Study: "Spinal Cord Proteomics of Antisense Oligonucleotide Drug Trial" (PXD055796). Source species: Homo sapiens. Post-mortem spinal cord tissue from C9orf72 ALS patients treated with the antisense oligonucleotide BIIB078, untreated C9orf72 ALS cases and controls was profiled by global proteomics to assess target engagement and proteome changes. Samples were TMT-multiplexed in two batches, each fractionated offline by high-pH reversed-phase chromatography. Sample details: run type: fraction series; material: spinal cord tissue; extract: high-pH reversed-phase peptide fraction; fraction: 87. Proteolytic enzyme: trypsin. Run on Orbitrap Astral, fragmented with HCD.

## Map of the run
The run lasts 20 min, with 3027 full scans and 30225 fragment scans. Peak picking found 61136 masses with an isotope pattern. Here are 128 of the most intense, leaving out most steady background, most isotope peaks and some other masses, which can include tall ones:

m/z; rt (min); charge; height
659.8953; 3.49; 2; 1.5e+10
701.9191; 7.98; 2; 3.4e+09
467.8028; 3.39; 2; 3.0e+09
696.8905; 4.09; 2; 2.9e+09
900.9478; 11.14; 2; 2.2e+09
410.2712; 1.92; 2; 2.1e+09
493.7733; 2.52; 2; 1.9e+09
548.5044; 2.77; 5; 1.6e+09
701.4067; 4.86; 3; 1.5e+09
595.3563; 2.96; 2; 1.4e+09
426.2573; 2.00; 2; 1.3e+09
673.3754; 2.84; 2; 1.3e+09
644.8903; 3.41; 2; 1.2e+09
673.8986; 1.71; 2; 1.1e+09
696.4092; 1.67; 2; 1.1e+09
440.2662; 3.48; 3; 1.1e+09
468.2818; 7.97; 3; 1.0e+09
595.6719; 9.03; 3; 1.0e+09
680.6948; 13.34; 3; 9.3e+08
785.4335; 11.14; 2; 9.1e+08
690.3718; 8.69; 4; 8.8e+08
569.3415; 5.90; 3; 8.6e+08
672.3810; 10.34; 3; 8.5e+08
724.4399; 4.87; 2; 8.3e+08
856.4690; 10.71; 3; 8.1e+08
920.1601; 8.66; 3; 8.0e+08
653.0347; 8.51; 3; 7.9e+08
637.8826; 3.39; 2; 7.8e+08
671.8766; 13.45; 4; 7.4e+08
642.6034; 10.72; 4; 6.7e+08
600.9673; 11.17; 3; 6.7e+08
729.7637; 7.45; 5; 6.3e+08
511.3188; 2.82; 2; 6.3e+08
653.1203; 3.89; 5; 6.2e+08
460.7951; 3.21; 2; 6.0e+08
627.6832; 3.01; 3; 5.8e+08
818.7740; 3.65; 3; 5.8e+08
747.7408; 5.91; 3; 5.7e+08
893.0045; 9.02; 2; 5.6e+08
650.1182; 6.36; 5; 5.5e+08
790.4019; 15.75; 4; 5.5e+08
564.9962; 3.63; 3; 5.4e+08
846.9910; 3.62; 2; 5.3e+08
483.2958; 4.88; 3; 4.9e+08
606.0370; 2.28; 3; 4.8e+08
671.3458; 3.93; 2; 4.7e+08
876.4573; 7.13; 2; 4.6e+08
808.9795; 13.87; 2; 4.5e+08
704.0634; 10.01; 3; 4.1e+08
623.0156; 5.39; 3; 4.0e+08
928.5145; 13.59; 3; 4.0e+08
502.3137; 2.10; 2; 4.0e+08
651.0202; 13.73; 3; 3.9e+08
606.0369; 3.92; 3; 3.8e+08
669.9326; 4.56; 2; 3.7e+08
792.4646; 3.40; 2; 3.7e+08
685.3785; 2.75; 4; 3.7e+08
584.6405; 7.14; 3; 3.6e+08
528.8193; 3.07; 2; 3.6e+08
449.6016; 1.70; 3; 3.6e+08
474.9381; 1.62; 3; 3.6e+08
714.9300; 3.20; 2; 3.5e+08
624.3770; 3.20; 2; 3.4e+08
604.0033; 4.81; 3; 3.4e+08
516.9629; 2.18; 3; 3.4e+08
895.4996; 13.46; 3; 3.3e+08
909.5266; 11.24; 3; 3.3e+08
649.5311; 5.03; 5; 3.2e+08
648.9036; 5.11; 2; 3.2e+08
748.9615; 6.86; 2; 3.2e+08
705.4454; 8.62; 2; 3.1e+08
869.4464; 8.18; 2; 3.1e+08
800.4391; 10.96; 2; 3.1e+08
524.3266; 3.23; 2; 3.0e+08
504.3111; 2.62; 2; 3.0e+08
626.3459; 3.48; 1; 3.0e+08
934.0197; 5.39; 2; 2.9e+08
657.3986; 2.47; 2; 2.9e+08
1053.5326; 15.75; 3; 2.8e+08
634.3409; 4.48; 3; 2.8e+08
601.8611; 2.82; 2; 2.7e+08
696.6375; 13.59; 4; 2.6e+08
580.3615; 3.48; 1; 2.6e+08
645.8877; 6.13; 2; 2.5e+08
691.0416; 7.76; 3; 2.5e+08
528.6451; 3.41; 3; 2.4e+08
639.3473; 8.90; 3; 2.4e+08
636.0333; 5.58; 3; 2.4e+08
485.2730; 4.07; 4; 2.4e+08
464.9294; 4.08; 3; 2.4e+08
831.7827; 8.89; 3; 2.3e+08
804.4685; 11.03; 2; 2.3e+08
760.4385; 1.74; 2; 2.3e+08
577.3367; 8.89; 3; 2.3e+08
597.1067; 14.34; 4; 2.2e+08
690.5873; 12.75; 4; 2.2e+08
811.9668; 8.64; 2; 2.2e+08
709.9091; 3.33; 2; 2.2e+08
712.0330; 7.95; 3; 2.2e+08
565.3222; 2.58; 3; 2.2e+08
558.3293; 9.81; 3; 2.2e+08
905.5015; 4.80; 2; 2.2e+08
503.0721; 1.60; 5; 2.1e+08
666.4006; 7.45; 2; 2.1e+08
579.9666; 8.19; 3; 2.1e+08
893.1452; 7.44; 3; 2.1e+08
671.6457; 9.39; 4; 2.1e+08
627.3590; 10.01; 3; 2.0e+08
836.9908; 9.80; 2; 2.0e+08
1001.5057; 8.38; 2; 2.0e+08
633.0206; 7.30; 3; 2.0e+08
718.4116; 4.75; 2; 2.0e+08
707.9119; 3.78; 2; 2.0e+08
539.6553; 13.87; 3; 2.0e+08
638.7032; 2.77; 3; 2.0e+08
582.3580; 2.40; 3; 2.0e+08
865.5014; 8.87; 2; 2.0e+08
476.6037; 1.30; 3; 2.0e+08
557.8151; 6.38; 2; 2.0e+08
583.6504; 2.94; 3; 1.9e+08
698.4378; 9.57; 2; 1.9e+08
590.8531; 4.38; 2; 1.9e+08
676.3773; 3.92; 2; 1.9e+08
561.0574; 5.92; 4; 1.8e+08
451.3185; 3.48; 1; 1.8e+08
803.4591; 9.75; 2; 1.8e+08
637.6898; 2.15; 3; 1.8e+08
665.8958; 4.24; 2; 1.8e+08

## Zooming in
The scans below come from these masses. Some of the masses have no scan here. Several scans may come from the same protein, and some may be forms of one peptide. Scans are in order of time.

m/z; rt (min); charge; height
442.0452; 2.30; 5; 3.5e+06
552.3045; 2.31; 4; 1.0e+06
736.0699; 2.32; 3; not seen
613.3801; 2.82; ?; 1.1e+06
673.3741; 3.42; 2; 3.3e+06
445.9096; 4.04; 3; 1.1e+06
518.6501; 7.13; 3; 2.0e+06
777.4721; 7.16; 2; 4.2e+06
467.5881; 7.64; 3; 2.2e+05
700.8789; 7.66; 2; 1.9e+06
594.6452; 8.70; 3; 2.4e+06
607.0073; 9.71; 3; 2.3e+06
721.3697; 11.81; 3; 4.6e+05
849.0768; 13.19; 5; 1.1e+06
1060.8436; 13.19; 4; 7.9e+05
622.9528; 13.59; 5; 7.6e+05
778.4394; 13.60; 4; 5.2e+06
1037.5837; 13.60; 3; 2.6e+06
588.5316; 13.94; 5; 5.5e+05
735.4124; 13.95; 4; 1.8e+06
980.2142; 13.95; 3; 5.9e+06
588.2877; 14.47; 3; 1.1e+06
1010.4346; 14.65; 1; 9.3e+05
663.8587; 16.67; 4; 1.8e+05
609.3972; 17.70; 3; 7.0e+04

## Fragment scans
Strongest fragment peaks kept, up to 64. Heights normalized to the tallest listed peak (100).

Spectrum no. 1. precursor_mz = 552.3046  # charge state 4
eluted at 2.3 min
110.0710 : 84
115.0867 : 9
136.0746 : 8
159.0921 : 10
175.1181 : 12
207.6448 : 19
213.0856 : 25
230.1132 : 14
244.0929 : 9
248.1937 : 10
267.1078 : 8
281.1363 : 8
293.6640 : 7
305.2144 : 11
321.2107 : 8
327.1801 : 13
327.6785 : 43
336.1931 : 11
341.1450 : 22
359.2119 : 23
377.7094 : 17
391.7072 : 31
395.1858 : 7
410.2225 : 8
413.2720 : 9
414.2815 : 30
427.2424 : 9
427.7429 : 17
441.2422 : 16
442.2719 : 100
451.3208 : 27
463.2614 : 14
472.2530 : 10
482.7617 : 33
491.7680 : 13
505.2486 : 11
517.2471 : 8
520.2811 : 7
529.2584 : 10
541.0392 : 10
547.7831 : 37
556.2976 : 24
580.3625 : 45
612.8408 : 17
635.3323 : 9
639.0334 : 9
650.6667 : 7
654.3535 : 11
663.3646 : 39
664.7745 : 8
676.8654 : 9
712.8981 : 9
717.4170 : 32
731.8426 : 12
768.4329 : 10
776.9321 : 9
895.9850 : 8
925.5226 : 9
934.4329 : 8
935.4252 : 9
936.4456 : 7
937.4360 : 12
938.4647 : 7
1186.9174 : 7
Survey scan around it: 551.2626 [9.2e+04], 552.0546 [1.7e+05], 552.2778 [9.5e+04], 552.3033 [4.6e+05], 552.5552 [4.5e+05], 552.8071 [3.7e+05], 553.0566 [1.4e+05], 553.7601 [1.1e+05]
Interpretation: [TMTpro]-HPDQVTLWAHHEK[TMTpro] - 99%
Ions assigned:
imm. H 110.0710
imm. W 159.0921
PD internal 213.0856
DQ internal 244.0929
HE internal 267.1078
tag ion 305.2144
b3++ 327.6785
PDQ internal 341.1450
y3++ 359.2119
b4++ 391.7072
a1 414.2815
y4++ 427.7429
b5++ 441.2422
b1 442.2719
y1 451.3208
y5++ 463.2614
TLWA internal 472.2530
b6-H2O++ 482.7617
b6++ 491.7680
y6-NH3++ 547.7831
y6++ 556.2976
y2 580.3625
y7++ 612.8408
b3 654.3535
y8++ 663.3646
b9++ 676.8654
y9++ 712.8981
y3 717.4170
y10++ 776.9321
y5 925.5226

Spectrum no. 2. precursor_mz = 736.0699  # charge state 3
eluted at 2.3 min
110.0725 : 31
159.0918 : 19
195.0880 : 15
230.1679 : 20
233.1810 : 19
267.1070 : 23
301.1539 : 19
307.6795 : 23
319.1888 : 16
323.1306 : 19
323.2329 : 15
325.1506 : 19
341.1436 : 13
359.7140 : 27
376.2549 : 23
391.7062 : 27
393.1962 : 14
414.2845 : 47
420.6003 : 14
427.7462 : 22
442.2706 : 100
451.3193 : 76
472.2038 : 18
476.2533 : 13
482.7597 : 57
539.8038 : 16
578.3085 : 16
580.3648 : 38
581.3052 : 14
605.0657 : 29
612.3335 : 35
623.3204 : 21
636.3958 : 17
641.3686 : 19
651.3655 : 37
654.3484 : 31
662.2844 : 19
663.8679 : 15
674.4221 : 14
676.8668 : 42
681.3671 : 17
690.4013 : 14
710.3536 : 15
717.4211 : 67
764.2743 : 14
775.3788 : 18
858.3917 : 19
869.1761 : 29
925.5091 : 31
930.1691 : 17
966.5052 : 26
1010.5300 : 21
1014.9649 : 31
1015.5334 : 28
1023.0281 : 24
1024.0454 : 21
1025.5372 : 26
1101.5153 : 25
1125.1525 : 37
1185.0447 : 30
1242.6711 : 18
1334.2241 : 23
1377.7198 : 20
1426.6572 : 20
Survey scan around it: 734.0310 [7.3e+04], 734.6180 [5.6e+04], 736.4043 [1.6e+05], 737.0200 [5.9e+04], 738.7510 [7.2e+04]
The same neutral mass as scan 1, at another charge and at about the same time. Shared peaks include that scan's b3, b4++, b9++, y1, y2, y3, y4++ and y5.
Interpretation: [TMTpro]-HPDQVTLWAHHEK[TMTpro] - 99%
Ions assigned:
imm. H 110.0725
imm. W 159.0918
PDQ internal 341.1436
b4++ 391.7062
a1 414.2845
y4++ 427.7462
b1 442.2706
y1 451.3193
b6-H2O++ 482.7597
b7-NH3++ 539.8038
y2 580.3648
b3 654.3484
b9++ 676.8668
y3 717.4211
y5 925.5091

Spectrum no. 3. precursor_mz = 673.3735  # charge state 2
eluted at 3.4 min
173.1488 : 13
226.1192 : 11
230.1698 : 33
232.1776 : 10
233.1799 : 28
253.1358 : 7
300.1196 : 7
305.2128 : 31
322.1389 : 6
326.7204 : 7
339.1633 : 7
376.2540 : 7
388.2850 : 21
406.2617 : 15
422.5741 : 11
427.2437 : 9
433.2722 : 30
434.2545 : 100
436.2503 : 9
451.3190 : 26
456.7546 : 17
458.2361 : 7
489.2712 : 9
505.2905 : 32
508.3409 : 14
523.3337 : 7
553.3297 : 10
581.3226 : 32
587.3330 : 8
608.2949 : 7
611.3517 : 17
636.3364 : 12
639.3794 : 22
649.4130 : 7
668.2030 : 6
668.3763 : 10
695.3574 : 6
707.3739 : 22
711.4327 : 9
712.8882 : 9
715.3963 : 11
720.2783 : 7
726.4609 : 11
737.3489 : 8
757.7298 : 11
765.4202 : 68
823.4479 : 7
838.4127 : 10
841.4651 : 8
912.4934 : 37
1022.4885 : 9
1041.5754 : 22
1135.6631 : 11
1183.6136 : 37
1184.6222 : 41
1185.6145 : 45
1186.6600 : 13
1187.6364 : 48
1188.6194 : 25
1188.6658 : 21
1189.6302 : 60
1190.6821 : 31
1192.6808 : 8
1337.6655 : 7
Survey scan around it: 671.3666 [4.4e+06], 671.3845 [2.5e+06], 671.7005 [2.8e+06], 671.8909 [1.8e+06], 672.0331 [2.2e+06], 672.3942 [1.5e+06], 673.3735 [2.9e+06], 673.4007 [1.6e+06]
Interpretation: [TMTpro]-EAMAMGK[TMTpro] - 99%
Ions assigned:
tag ion 305.2128
a1 406.2617
b1 434.2545
y1 451.3190
y6++ 456.7546
b2 505.2905
y2 508.3409
b3 636.3364
y3 639.3794
b4 707.3739
b5 838.4127
y5 841.4651
y6 912.4934

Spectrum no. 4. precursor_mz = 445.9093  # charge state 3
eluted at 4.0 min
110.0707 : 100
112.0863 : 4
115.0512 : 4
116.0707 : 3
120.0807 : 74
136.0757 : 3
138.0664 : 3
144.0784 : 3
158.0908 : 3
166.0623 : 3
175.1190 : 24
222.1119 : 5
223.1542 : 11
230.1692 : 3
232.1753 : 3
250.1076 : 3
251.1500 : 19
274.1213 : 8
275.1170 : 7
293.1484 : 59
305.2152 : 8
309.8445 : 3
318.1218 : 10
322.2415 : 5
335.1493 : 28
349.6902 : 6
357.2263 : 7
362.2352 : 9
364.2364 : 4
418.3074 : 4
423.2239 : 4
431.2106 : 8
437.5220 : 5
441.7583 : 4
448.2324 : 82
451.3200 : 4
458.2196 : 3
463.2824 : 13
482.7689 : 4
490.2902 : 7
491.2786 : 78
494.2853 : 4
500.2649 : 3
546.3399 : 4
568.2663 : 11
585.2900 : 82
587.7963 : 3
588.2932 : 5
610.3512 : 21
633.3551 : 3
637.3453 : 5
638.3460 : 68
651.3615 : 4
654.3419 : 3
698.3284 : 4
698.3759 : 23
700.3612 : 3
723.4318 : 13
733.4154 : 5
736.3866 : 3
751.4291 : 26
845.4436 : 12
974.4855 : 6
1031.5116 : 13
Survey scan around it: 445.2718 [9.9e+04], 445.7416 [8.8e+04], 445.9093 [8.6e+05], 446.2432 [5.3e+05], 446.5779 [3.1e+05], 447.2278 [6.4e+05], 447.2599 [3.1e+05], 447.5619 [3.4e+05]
Interpretation: [TMTpro]-GEFLHLC[Carbamidomethyl]R - 99%
Ions assigned:
imm. H 110.0707
imm. R-NH3 112.0863
imm. F 120.0807
y1-NH3 158.0908
y1 175.1190
LH-CO internal 223.1542
LH internal 251.1500
LC[Carbamidomethyl] internal 274.1213
y4++ 293.1484
tag ion 305.2152
y2-NH3 318.1218
y2 335.1493
y5++ 349.6902
b1 362.2352
LHL internal 364.2364
y6++ 423.2239
y3-NH3 431.2106
y3 448.2324
a2 463.2824
b2 491.2786
y4-NH3 568.2663
y4 585.2900
a3 610.3512
b3 638.3460
y5 698.3759
a4 723.4318
b4-H2O 733.4154
b4 751.4291
y6 845.4436
y7 974.4855

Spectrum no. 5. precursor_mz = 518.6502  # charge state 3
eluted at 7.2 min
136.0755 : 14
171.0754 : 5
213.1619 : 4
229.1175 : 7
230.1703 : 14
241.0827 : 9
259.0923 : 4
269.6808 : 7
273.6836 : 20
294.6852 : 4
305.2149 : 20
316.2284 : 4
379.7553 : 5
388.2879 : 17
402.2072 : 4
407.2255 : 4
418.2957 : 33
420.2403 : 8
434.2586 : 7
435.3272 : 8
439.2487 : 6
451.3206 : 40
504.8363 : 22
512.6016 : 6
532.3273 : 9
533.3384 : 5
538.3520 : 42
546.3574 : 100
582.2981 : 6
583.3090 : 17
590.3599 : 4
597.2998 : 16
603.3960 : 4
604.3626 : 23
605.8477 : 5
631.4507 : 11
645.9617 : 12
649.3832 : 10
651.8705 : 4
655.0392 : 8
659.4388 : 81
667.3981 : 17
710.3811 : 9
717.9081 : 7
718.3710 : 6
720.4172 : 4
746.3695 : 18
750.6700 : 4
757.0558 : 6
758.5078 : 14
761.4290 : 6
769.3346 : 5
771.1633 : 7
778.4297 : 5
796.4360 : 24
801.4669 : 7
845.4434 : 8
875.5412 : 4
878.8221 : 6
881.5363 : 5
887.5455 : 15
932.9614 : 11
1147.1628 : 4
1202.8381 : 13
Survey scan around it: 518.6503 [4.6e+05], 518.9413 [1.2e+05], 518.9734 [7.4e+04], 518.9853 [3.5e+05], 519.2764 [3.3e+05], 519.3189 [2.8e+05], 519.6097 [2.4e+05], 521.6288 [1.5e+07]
Interpretation: [TMTpro]-LQLVEESK[TMTpro] - 99%
Ions assigned:
VE internal 229.1175
EE-H2O internal 241.0827
EE internal 259.0923
y2++ 269.6808
tag ion 305.2149
b1 418.2957
y5-H2O++ 439.2487
y1 451.3206
y2 538.3520
b2 546.3574
a3 631.4507
y3-H2O 649.3832
b3 659.4388
y3 667.3981
b4 758.5078
y4-H2O 778.4297
y4 796.4360
b5 887.5455

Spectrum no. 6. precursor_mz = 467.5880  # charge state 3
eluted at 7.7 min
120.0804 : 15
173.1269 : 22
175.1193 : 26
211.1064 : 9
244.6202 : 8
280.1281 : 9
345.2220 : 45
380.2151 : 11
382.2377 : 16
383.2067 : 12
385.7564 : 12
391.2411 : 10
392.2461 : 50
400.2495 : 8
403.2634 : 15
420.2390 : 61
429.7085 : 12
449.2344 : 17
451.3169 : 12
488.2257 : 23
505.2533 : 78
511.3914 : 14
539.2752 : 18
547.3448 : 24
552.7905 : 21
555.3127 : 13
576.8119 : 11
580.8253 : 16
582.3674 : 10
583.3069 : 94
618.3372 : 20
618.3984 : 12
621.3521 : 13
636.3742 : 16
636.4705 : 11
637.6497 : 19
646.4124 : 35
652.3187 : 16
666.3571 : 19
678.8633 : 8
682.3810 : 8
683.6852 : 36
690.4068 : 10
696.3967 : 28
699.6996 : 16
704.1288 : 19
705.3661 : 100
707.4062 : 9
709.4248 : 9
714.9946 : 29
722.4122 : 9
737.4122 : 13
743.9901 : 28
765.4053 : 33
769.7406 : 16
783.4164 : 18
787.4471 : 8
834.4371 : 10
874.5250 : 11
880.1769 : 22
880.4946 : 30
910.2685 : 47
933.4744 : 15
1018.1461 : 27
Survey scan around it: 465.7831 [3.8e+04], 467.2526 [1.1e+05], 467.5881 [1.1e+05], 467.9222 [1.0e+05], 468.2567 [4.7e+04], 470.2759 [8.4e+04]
Interpretation: [TMTpro]-DYISIC[Carbamidomethyl]GLR - 99%
Ions assigned:
y1 175.1193
y4-NH3++ 244.6202
y3 345.2220
a1 392.2461
b1 420.2390
y4-NH3 488.2257
y4 505.2533
a2 555.3127
b2 583.3069
y5 618.3372
b3 696.3967
y6 705.3661
b4-H2O 765.4053
b4 783.4164

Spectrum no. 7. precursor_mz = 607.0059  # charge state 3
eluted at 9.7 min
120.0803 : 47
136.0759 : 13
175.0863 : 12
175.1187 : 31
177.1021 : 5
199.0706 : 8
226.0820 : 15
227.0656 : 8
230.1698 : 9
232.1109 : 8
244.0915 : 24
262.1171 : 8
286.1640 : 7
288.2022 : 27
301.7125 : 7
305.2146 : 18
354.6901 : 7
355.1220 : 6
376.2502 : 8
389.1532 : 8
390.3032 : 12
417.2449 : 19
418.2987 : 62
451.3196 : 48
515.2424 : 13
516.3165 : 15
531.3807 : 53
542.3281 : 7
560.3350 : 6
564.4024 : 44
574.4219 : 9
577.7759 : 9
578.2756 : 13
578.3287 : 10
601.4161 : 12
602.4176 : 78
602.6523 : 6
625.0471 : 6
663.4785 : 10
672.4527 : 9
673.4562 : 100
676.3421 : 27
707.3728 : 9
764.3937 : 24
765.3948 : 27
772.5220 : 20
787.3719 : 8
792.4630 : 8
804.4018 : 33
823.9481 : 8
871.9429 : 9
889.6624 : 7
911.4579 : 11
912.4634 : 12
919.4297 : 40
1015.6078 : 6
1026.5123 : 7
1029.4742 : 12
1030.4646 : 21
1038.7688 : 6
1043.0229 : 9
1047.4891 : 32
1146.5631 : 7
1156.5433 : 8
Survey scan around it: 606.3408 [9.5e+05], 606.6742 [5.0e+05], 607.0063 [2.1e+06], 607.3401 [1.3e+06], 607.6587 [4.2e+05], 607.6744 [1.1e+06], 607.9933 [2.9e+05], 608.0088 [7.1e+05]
Interpretation: [TMTpro]-LLAAVQDQC[Carbamidomethyl]VEIR - 99%
Ions assigned:
y1 175.1187
QD internal 244.0915
y2 288.2022
tag ion 305.2146
a1 390.3032
y3 417.2449
b1 418.2987
y8-H2O++ 515.2424
y4 516.3165
b2 531.3807
a3 574.4219
b3 602.4176
b4 673.4562
y5 676.3421
b5 772.5220
y6-NH3 787.3719
y6 804.4018
y7 919.4297
b7 1015.6078
y8-H2O 1029.4742
y8-NH3 1030.4646
y8 1047.4891
y9 1146.5631

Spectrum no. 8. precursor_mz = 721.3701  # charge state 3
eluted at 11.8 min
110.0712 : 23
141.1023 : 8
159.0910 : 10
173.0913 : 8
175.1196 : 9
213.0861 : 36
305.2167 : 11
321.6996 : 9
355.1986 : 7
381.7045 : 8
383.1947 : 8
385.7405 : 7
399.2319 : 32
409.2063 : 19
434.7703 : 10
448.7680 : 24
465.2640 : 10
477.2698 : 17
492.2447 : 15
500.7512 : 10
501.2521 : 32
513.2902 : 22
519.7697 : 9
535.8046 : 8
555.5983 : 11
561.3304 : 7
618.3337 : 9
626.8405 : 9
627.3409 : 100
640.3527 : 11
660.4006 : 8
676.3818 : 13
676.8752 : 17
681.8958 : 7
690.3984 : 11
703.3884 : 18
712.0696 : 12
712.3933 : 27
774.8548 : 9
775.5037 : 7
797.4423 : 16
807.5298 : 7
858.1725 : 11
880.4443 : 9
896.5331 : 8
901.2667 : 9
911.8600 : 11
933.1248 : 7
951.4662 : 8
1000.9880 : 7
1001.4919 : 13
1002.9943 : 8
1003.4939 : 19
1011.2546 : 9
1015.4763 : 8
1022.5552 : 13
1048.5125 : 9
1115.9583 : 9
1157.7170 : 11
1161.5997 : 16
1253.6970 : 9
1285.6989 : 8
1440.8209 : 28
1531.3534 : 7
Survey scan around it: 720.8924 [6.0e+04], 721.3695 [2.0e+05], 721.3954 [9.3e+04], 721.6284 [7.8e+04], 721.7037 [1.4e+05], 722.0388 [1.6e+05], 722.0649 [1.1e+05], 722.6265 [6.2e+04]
Interpretation: [TMTpro]-YRDFDIPAEFSGVWR - 90%
Ions assigned:
imm. W 159.0910
y1 175.1196
b5-H2O++ 492.2447
b5++ 501.2521
y7 880.4443
y8 951.4662
b5 1001.4919
y9 1048.5125
y10 1161.5997

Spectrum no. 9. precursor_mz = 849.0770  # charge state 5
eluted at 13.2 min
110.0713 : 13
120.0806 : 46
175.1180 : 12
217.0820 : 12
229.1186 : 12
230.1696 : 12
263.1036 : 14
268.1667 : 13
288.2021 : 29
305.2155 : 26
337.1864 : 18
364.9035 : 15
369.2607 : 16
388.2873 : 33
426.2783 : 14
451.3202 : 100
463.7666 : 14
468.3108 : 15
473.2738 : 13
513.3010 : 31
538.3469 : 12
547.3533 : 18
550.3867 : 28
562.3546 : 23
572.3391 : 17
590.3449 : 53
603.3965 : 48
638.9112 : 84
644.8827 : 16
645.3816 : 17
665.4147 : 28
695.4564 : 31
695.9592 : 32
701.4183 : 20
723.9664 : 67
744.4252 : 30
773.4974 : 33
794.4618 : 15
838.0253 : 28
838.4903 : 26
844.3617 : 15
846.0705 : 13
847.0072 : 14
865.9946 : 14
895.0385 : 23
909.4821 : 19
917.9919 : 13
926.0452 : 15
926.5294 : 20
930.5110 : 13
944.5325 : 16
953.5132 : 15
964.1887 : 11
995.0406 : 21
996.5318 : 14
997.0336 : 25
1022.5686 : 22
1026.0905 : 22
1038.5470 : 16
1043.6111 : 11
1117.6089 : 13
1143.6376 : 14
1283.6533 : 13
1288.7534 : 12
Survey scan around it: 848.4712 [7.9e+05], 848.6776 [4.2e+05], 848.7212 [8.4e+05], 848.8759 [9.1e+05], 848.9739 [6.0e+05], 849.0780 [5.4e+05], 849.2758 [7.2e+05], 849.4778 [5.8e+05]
Interpretation: [TMTpro]-K[TMTpro]PTRLAIGVEGGFDLSEEK[TMTpro]FELDEDVK[TMTpro] selected as M+3 - 90%
Ions assigned:
imm. F 120.0806
tag ion 305.2155
b1++ 369.2607
y1 451.3202
b3++ 468.3108
y2 550.3867
y3 665.4147
y4 794.4618
y9++ 865.9946
y5 909.4821
y10++ 930.5110
y11++ 995.0406
y6 1022.5686
y12++ 1038.5470

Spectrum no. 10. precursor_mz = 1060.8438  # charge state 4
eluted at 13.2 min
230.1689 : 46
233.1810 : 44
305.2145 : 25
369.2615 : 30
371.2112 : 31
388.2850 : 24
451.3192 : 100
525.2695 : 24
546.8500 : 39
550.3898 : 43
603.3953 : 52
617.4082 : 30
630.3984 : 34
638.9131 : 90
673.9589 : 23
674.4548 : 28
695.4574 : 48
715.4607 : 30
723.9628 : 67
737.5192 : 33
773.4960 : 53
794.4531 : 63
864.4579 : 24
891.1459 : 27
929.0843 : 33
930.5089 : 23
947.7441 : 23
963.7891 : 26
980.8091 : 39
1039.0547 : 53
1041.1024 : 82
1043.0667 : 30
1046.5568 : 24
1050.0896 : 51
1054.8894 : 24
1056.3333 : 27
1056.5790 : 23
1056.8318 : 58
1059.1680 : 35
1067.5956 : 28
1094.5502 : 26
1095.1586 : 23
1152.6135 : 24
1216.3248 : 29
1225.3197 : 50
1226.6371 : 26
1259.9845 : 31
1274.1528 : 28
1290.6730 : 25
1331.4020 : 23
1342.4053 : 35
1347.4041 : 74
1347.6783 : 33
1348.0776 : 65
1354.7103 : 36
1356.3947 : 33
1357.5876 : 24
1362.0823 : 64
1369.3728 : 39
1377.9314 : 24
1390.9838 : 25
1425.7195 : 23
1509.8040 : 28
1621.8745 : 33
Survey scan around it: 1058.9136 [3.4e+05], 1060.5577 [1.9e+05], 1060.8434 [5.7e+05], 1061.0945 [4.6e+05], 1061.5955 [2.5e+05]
Interpretation: [TMTpro]-K[TMTpro]PTRLAIGVEGGFDLSEEK[TMTpro]FELDEDVK[TMTpro] selected as M+2 - 40%; another sequence or form - 60%
Ions assigned:
tag ion 305.2145
b1++ 369.2615
y1 451.3192
y2 550.3898
b1 737.5192
y4 794.4531
y10++ 930.5089
y14++ 1152.6135
y17-H2O++ 1274.1528
y18++ 1347.6783
y20++ 1425.7195

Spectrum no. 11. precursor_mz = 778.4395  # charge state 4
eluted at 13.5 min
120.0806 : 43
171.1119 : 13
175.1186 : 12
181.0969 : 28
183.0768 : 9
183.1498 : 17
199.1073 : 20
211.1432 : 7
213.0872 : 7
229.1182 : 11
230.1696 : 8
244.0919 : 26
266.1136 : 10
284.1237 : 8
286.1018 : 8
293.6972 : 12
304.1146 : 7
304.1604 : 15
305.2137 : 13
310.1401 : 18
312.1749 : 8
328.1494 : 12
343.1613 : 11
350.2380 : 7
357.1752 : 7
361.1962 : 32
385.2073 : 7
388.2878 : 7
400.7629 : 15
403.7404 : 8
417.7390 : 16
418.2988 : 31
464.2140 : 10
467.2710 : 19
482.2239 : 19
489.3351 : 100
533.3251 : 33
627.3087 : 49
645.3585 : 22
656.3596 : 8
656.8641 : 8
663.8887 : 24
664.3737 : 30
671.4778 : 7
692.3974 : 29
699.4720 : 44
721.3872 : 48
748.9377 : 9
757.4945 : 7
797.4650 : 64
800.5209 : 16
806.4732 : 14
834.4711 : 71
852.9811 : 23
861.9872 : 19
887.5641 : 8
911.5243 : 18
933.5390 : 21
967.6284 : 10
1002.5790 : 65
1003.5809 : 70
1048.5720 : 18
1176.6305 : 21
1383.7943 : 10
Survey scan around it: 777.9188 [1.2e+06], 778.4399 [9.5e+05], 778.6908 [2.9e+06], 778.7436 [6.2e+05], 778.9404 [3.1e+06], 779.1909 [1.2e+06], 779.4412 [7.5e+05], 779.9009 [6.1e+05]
Interpretation: [TMTpro]-K[Succinyl]MGLVDQLVEPLGPGLK[TMTpro]PPEER - 90%
Ions assigned:
GL internal 171.1119
y1 175.1186
PL-CO internal 183.1498
PL internal 211.1432
VE internal 229.1182
DQ internal 244.0919
y2 304.1604
tag ion 305.2137
VDQ internal 343.1613
DQL internal 357.1752
b3++ 361.1962
GLVD internal 385.2073
b4++ 417.7390
b5++ 467.2710
b1 533.3251
y5 627.3087
b8++ 645.3585
y9++ 663.8887
b2 664.3737
y10++ 692.3974
b3 721.3872
y11++ 748.9377
y12++ 797.4650
a4 806.4732
b4 834.4711
y13-H2O++ 852.9811
y13++ 861.9872
y14++ 911.5243
b5 933.5390
b6 1048.5720
b7 1176.6305
y10 1383.7943

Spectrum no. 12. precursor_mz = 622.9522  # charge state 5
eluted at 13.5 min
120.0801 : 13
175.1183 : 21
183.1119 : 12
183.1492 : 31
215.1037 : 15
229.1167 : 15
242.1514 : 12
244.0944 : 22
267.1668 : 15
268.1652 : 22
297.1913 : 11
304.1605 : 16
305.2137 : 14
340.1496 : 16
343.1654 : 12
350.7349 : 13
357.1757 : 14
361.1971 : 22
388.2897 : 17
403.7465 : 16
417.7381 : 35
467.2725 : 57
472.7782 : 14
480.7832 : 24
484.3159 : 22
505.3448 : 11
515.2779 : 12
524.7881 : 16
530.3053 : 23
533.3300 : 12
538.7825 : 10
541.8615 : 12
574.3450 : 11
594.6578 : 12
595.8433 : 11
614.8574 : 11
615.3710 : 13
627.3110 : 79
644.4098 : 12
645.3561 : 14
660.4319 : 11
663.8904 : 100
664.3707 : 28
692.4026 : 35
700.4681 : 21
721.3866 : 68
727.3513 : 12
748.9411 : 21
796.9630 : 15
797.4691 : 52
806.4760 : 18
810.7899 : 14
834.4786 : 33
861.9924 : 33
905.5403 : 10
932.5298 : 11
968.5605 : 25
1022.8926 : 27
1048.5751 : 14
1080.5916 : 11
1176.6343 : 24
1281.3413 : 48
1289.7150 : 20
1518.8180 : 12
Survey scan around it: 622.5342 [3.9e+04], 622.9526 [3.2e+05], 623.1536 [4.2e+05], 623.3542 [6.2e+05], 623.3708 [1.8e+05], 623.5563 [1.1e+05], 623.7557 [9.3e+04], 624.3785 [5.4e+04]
Same neutral mass as scan 11, at another charge and at about the same time. The peaks in common include that scan's y1, y2, y5, y9++, y10++, y11++, y12++ and y13++.
Interpretation: [TMTpro]-K[Succinyl]MGLVDQLVEPLGPGLK[TMTpro]PPEER - 90%
Ions assigned:
y1 175.1183
VD internal 215.1037
VE internal 229.1167
QL internal 242.1514
DQ internal 244.0944
b1++ 267.1668
PLG internal 268.1652
y2 304.1605
tag ion 305.2137
DQL internal 357.1757
b3++ 361.1971
b4++ 417.7381
b5++ 467.2725
b6++ 524.7881
y6++ 530.3053
b1 533.3300
y8++ 615.3710
y5 627.3110
b8++ 645.3561
y9++ 663.8904
b2 664.3707
y10++ 692.4026
PGLK[TMTpro] internal 700.4681
b3 721.3866
y11++ 748.9411
y12++ 797.4691
a4 806.4760
b4 834.4786
y13++ 861.9924
b14-H2O++ 932.5298
b6 1048.5751
y17-H2O++ 1080.5916
b7 1176.6343
b8 1289.7150

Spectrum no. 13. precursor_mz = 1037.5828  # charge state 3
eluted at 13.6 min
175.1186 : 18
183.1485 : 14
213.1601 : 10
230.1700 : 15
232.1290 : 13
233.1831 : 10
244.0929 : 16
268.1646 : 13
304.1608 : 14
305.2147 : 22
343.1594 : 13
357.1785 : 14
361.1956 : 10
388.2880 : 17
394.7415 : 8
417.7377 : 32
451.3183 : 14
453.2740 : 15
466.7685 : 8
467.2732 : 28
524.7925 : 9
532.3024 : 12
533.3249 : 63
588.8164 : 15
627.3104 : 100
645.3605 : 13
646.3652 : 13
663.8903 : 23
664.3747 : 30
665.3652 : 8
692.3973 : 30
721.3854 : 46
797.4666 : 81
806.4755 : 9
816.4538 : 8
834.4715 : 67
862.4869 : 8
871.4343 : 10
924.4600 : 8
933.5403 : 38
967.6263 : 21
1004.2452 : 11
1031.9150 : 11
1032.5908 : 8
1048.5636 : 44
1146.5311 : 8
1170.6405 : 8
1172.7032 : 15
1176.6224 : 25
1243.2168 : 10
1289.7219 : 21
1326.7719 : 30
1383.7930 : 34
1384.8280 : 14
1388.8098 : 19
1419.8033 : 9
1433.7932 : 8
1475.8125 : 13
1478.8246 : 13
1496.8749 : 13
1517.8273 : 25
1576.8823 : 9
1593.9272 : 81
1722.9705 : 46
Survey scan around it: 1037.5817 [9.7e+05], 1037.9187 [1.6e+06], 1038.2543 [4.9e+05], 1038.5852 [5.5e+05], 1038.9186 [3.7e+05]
Same neutral mass as scan 12, at another charge and at about the same time. Shared peaks include that scan's b8, b8++, y1, y2, y5, y9++, y10++ and y12++.
Interpretation: [TMTpro]-K[Succinyl]MGLVDQLVEPLGPGLK[TMTpro]PPEER - 90%
Ions assigned:
y1 175.1186
LV internal 213.1601
DQ internal 244.0929
PLG internal 268.1646
y2 304.1608
tag ion 305.2147
VDQ internal 343.1594
DQL internal 357.1785
b3++ 361.1956
b4++ 417.7377
b5++ 467.2732
b6++ 524.7925
b1 533.3249
b7++ 588.8164
y5 627.3104
b8++ 645.3605
y9++ 663.8903
b2 664.3747
y10++ 692.3973
b3 721.3854
y12++ 797.4666
a4 806.4755
b4-H2O 816.4538
b4 834.4715
b5 933.5403
precursor-NH3+++ 1031.9150
b6 1048.5636
y7 1172.7032
b7 1176.6224
b8 1289.7219
y9 1326.7719
y10 1383.7930
y11 1496.8749
b10 1517.8273
y12-NH3 1576.8823
y12 1593.9272
y13 1722.9705

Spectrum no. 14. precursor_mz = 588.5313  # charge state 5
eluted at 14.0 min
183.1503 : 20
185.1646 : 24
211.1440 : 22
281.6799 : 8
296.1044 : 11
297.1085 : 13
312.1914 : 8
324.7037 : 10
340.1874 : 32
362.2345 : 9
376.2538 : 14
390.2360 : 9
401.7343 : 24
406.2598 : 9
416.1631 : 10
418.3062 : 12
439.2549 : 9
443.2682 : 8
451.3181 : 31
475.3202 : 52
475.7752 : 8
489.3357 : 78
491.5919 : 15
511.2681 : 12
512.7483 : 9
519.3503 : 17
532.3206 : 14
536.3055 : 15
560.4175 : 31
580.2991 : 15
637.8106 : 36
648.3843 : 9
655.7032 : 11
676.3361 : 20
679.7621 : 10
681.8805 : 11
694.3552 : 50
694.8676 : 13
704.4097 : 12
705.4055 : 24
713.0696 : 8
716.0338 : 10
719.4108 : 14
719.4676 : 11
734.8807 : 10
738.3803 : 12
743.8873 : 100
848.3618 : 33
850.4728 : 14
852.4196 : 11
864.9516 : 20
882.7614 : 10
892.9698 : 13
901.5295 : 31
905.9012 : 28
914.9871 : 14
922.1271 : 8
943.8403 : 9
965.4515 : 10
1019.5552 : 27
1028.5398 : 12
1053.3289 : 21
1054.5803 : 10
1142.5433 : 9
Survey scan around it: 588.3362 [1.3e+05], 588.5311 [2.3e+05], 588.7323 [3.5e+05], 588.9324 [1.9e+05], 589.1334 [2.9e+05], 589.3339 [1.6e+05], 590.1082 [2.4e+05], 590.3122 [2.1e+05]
Interpretation: [TMTpro]-TLEGPVPLEVIVIDQNDNRPIFR - 99%
Ions assigned:
PLE internal 340.1874
y6++ 401.7343
b1 406.2598
VPLE internal 439.2549
b2 519.3503
y4 532.3206
PVPLE internal 536.3055
y9++ 580.2991
y10++ 637.8106
b3 648.3843
y11++ 694.3552
b4 705.4055
y12-H2O++ 734.8807
y12++ 743.8873
b6 901.5295
y17++ 1019.5552

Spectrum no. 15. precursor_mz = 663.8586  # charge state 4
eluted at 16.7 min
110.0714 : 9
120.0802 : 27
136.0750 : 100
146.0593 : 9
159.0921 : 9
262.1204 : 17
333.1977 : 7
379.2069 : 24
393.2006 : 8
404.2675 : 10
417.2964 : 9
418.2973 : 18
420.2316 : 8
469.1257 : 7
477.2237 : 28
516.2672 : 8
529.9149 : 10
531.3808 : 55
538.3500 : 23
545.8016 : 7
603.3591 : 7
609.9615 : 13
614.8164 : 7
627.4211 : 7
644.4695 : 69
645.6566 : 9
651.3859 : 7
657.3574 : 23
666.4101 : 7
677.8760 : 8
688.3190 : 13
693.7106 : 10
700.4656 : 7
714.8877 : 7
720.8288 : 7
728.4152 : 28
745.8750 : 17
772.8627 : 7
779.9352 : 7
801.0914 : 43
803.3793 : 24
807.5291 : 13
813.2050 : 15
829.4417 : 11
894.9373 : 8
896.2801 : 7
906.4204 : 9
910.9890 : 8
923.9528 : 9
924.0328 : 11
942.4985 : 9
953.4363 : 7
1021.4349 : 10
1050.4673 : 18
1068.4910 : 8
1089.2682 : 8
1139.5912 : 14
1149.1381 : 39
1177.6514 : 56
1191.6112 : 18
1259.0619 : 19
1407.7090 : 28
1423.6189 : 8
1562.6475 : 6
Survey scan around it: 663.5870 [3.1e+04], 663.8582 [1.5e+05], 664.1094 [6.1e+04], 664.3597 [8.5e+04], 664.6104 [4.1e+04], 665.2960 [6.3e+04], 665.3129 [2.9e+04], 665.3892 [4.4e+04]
Interpretation: [TMTpro]-LLLYQLFNYLNHWNHFGR - 90%
Ions assigned:
imm. H 110.0714
imm. F 120.0802
imm. Y 136.0750
imm. W 159.0921
y3 379.2069
b1 418.2973
y7++ 477.2237
y4 516.2672
b2 531.3808
b3 644.4695
y11-NH3++ 720.8288
b4 807.5291
y7 953.4363
y8-NH3 1050.4673

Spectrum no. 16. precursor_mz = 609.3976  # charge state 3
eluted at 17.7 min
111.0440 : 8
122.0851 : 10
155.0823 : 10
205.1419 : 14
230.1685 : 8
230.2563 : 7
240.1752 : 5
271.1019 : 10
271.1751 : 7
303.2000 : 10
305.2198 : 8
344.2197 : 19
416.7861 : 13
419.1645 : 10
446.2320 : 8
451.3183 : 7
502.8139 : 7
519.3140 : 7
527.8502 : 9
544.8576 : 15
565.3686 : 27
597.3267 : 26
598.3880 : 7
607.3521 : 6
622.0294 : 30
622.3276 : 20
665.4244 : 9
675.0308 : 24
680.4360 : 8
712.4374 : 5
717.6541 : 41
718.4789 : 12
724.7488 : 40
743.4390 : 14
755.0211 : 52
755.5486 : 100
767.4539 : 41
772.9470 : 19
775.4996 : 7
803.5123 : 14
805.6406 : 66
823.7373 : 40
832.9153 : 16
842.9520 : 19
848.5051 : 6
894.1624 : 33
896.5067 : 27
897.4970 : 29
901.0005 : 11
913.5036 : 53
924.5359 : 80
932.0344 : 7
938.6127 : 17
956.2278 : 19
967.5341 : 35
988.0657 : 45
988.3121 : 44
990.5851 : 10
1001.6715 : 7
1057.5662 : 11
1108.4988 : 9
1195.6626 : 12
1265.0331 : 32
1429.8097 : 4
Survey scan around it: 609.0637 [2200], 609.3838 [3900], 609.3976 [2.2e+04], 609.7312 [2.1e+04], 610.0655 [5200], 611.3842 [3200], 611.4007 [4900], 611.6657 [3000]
Interpretation: [TMTpro]-FLFILLGPLGK[TMTpro] - 90%
Ions assigned:
y1 451.3183
b2 565.3686
b3 712.4374
y4 718.4789
y5 775.4996
b5 938.6127
y7 1001.6715

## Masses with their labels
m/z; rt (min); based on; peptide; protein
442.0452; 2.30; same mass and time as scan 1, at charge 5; [TMTpro]-HPDQVTLWAHHEK[TMTpro]; PLD2
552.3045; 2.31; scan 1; [TMTpro]-HPDQVTLWAHHEK[TMTpro]; PLD2
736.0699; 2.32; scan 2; [TMTpro]-HPDQVTLWAHHEK[TMTpro]; PLD2
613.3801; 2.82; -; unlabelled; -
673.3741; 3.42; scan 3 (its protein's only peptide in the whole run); [TMTpro]-EAMAMGK[TMTpro]; DENND10 (or a close relative) (rests on one peptide)
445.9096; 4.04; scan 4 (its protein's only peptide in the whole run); [TMTpro]-GEFLHLC[Carbamidomethyl]R; THOC2 (rests on one peptide)
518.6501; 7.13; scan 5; [TMTpro]-LQLVEESK[TMTpro]; SNAP25
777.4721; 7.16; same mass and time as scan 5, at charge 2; [TMTpro]-LQLVEESK[TMTpro]; SNAP25
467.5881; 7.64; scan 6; [TMTpro]-DYISIC[Carbamidomethyl]GLR; PLD2
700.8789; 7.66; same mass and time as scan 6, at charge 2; [TMTpro]-DYISIC[Carbamidomethyl]GLR; PLD2
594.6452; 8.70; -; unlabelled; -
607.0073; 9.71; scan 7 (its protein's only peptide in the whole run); [TMTpro]-LLAAVQDQC[Carbamidomethyl]VEIR; NBAS (rests on one peptide)
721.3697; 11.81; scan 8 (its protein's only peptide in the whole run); [TMTpro]-YRDFDIPAEFSGVWR; CLIC2 (rests on one peptide)
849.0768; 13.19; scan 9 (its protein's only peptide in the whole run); [TMTpro]-K[TMTpro]PTRLAIGVEGGFDLSEEK[TMTpro]FELDEDVK[TMTpro] selected as M+3; USP5 (rests on one peptide)
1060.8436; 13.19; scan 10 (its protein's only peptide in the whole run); [TMTpro]-K[TMTpro]PTRLAIGVEGGFDLSEEK[TMTpro]FELDEDVK[TMTpro] selected as M+2 (only a guess); USP5, if the peptide is right (rests on one peptide)
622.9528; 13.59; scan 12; [TMTpro]-K[Succinyl]MGLVDQLVEPLGPGLK[TMTpro]PPEER; HADHA
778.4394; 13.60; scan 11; [TMTpro]-K[Succinyl]MGLVDQLVEPLGPGLK[TMTpro]PPEER; HADHA
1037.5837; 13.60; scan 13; [TMTpro]-K[Succinyl]MGLVDQLVEPLGPGLK[TMTpro]PPEER; HADHA
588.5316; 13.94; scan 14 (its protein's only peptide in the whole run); [TMTpro]-TLEGPVPLEVIVIDQNDNRPIFR; CDH13 (rests on one peptide)
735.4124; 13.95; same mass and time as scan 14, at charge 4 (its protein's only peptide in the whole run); [TMTpro]-TLEGPVPLEVIVIDQNDNRPIFR; CDH13 (rests on one peptide)
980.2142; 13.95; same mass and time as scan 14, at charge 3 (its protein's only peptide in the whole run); [TMTpro]-TLEGPVPLEVIVIDQNDNRPIFR; CDH13 (rests on one peptide)
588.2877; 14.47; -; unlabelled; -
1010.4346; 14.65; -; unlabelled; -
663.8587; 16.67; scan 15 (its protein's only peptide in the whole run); [TMTpro]-LLLYQLFNYLNHWNHFGR; FN3K (rests on one peptide)
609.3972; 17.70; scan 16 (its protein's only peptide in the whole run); [TMTpro]-FLFILLGPLGK[TMTpro]; SLC4A10 (rests on one peptide)

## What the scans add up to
- Scans 1, 2 and 6: 2 peptides of Phospholipase D2 (PLD2, O14939). These scans cover residues 432-444 and 731-739 of its 933 residues.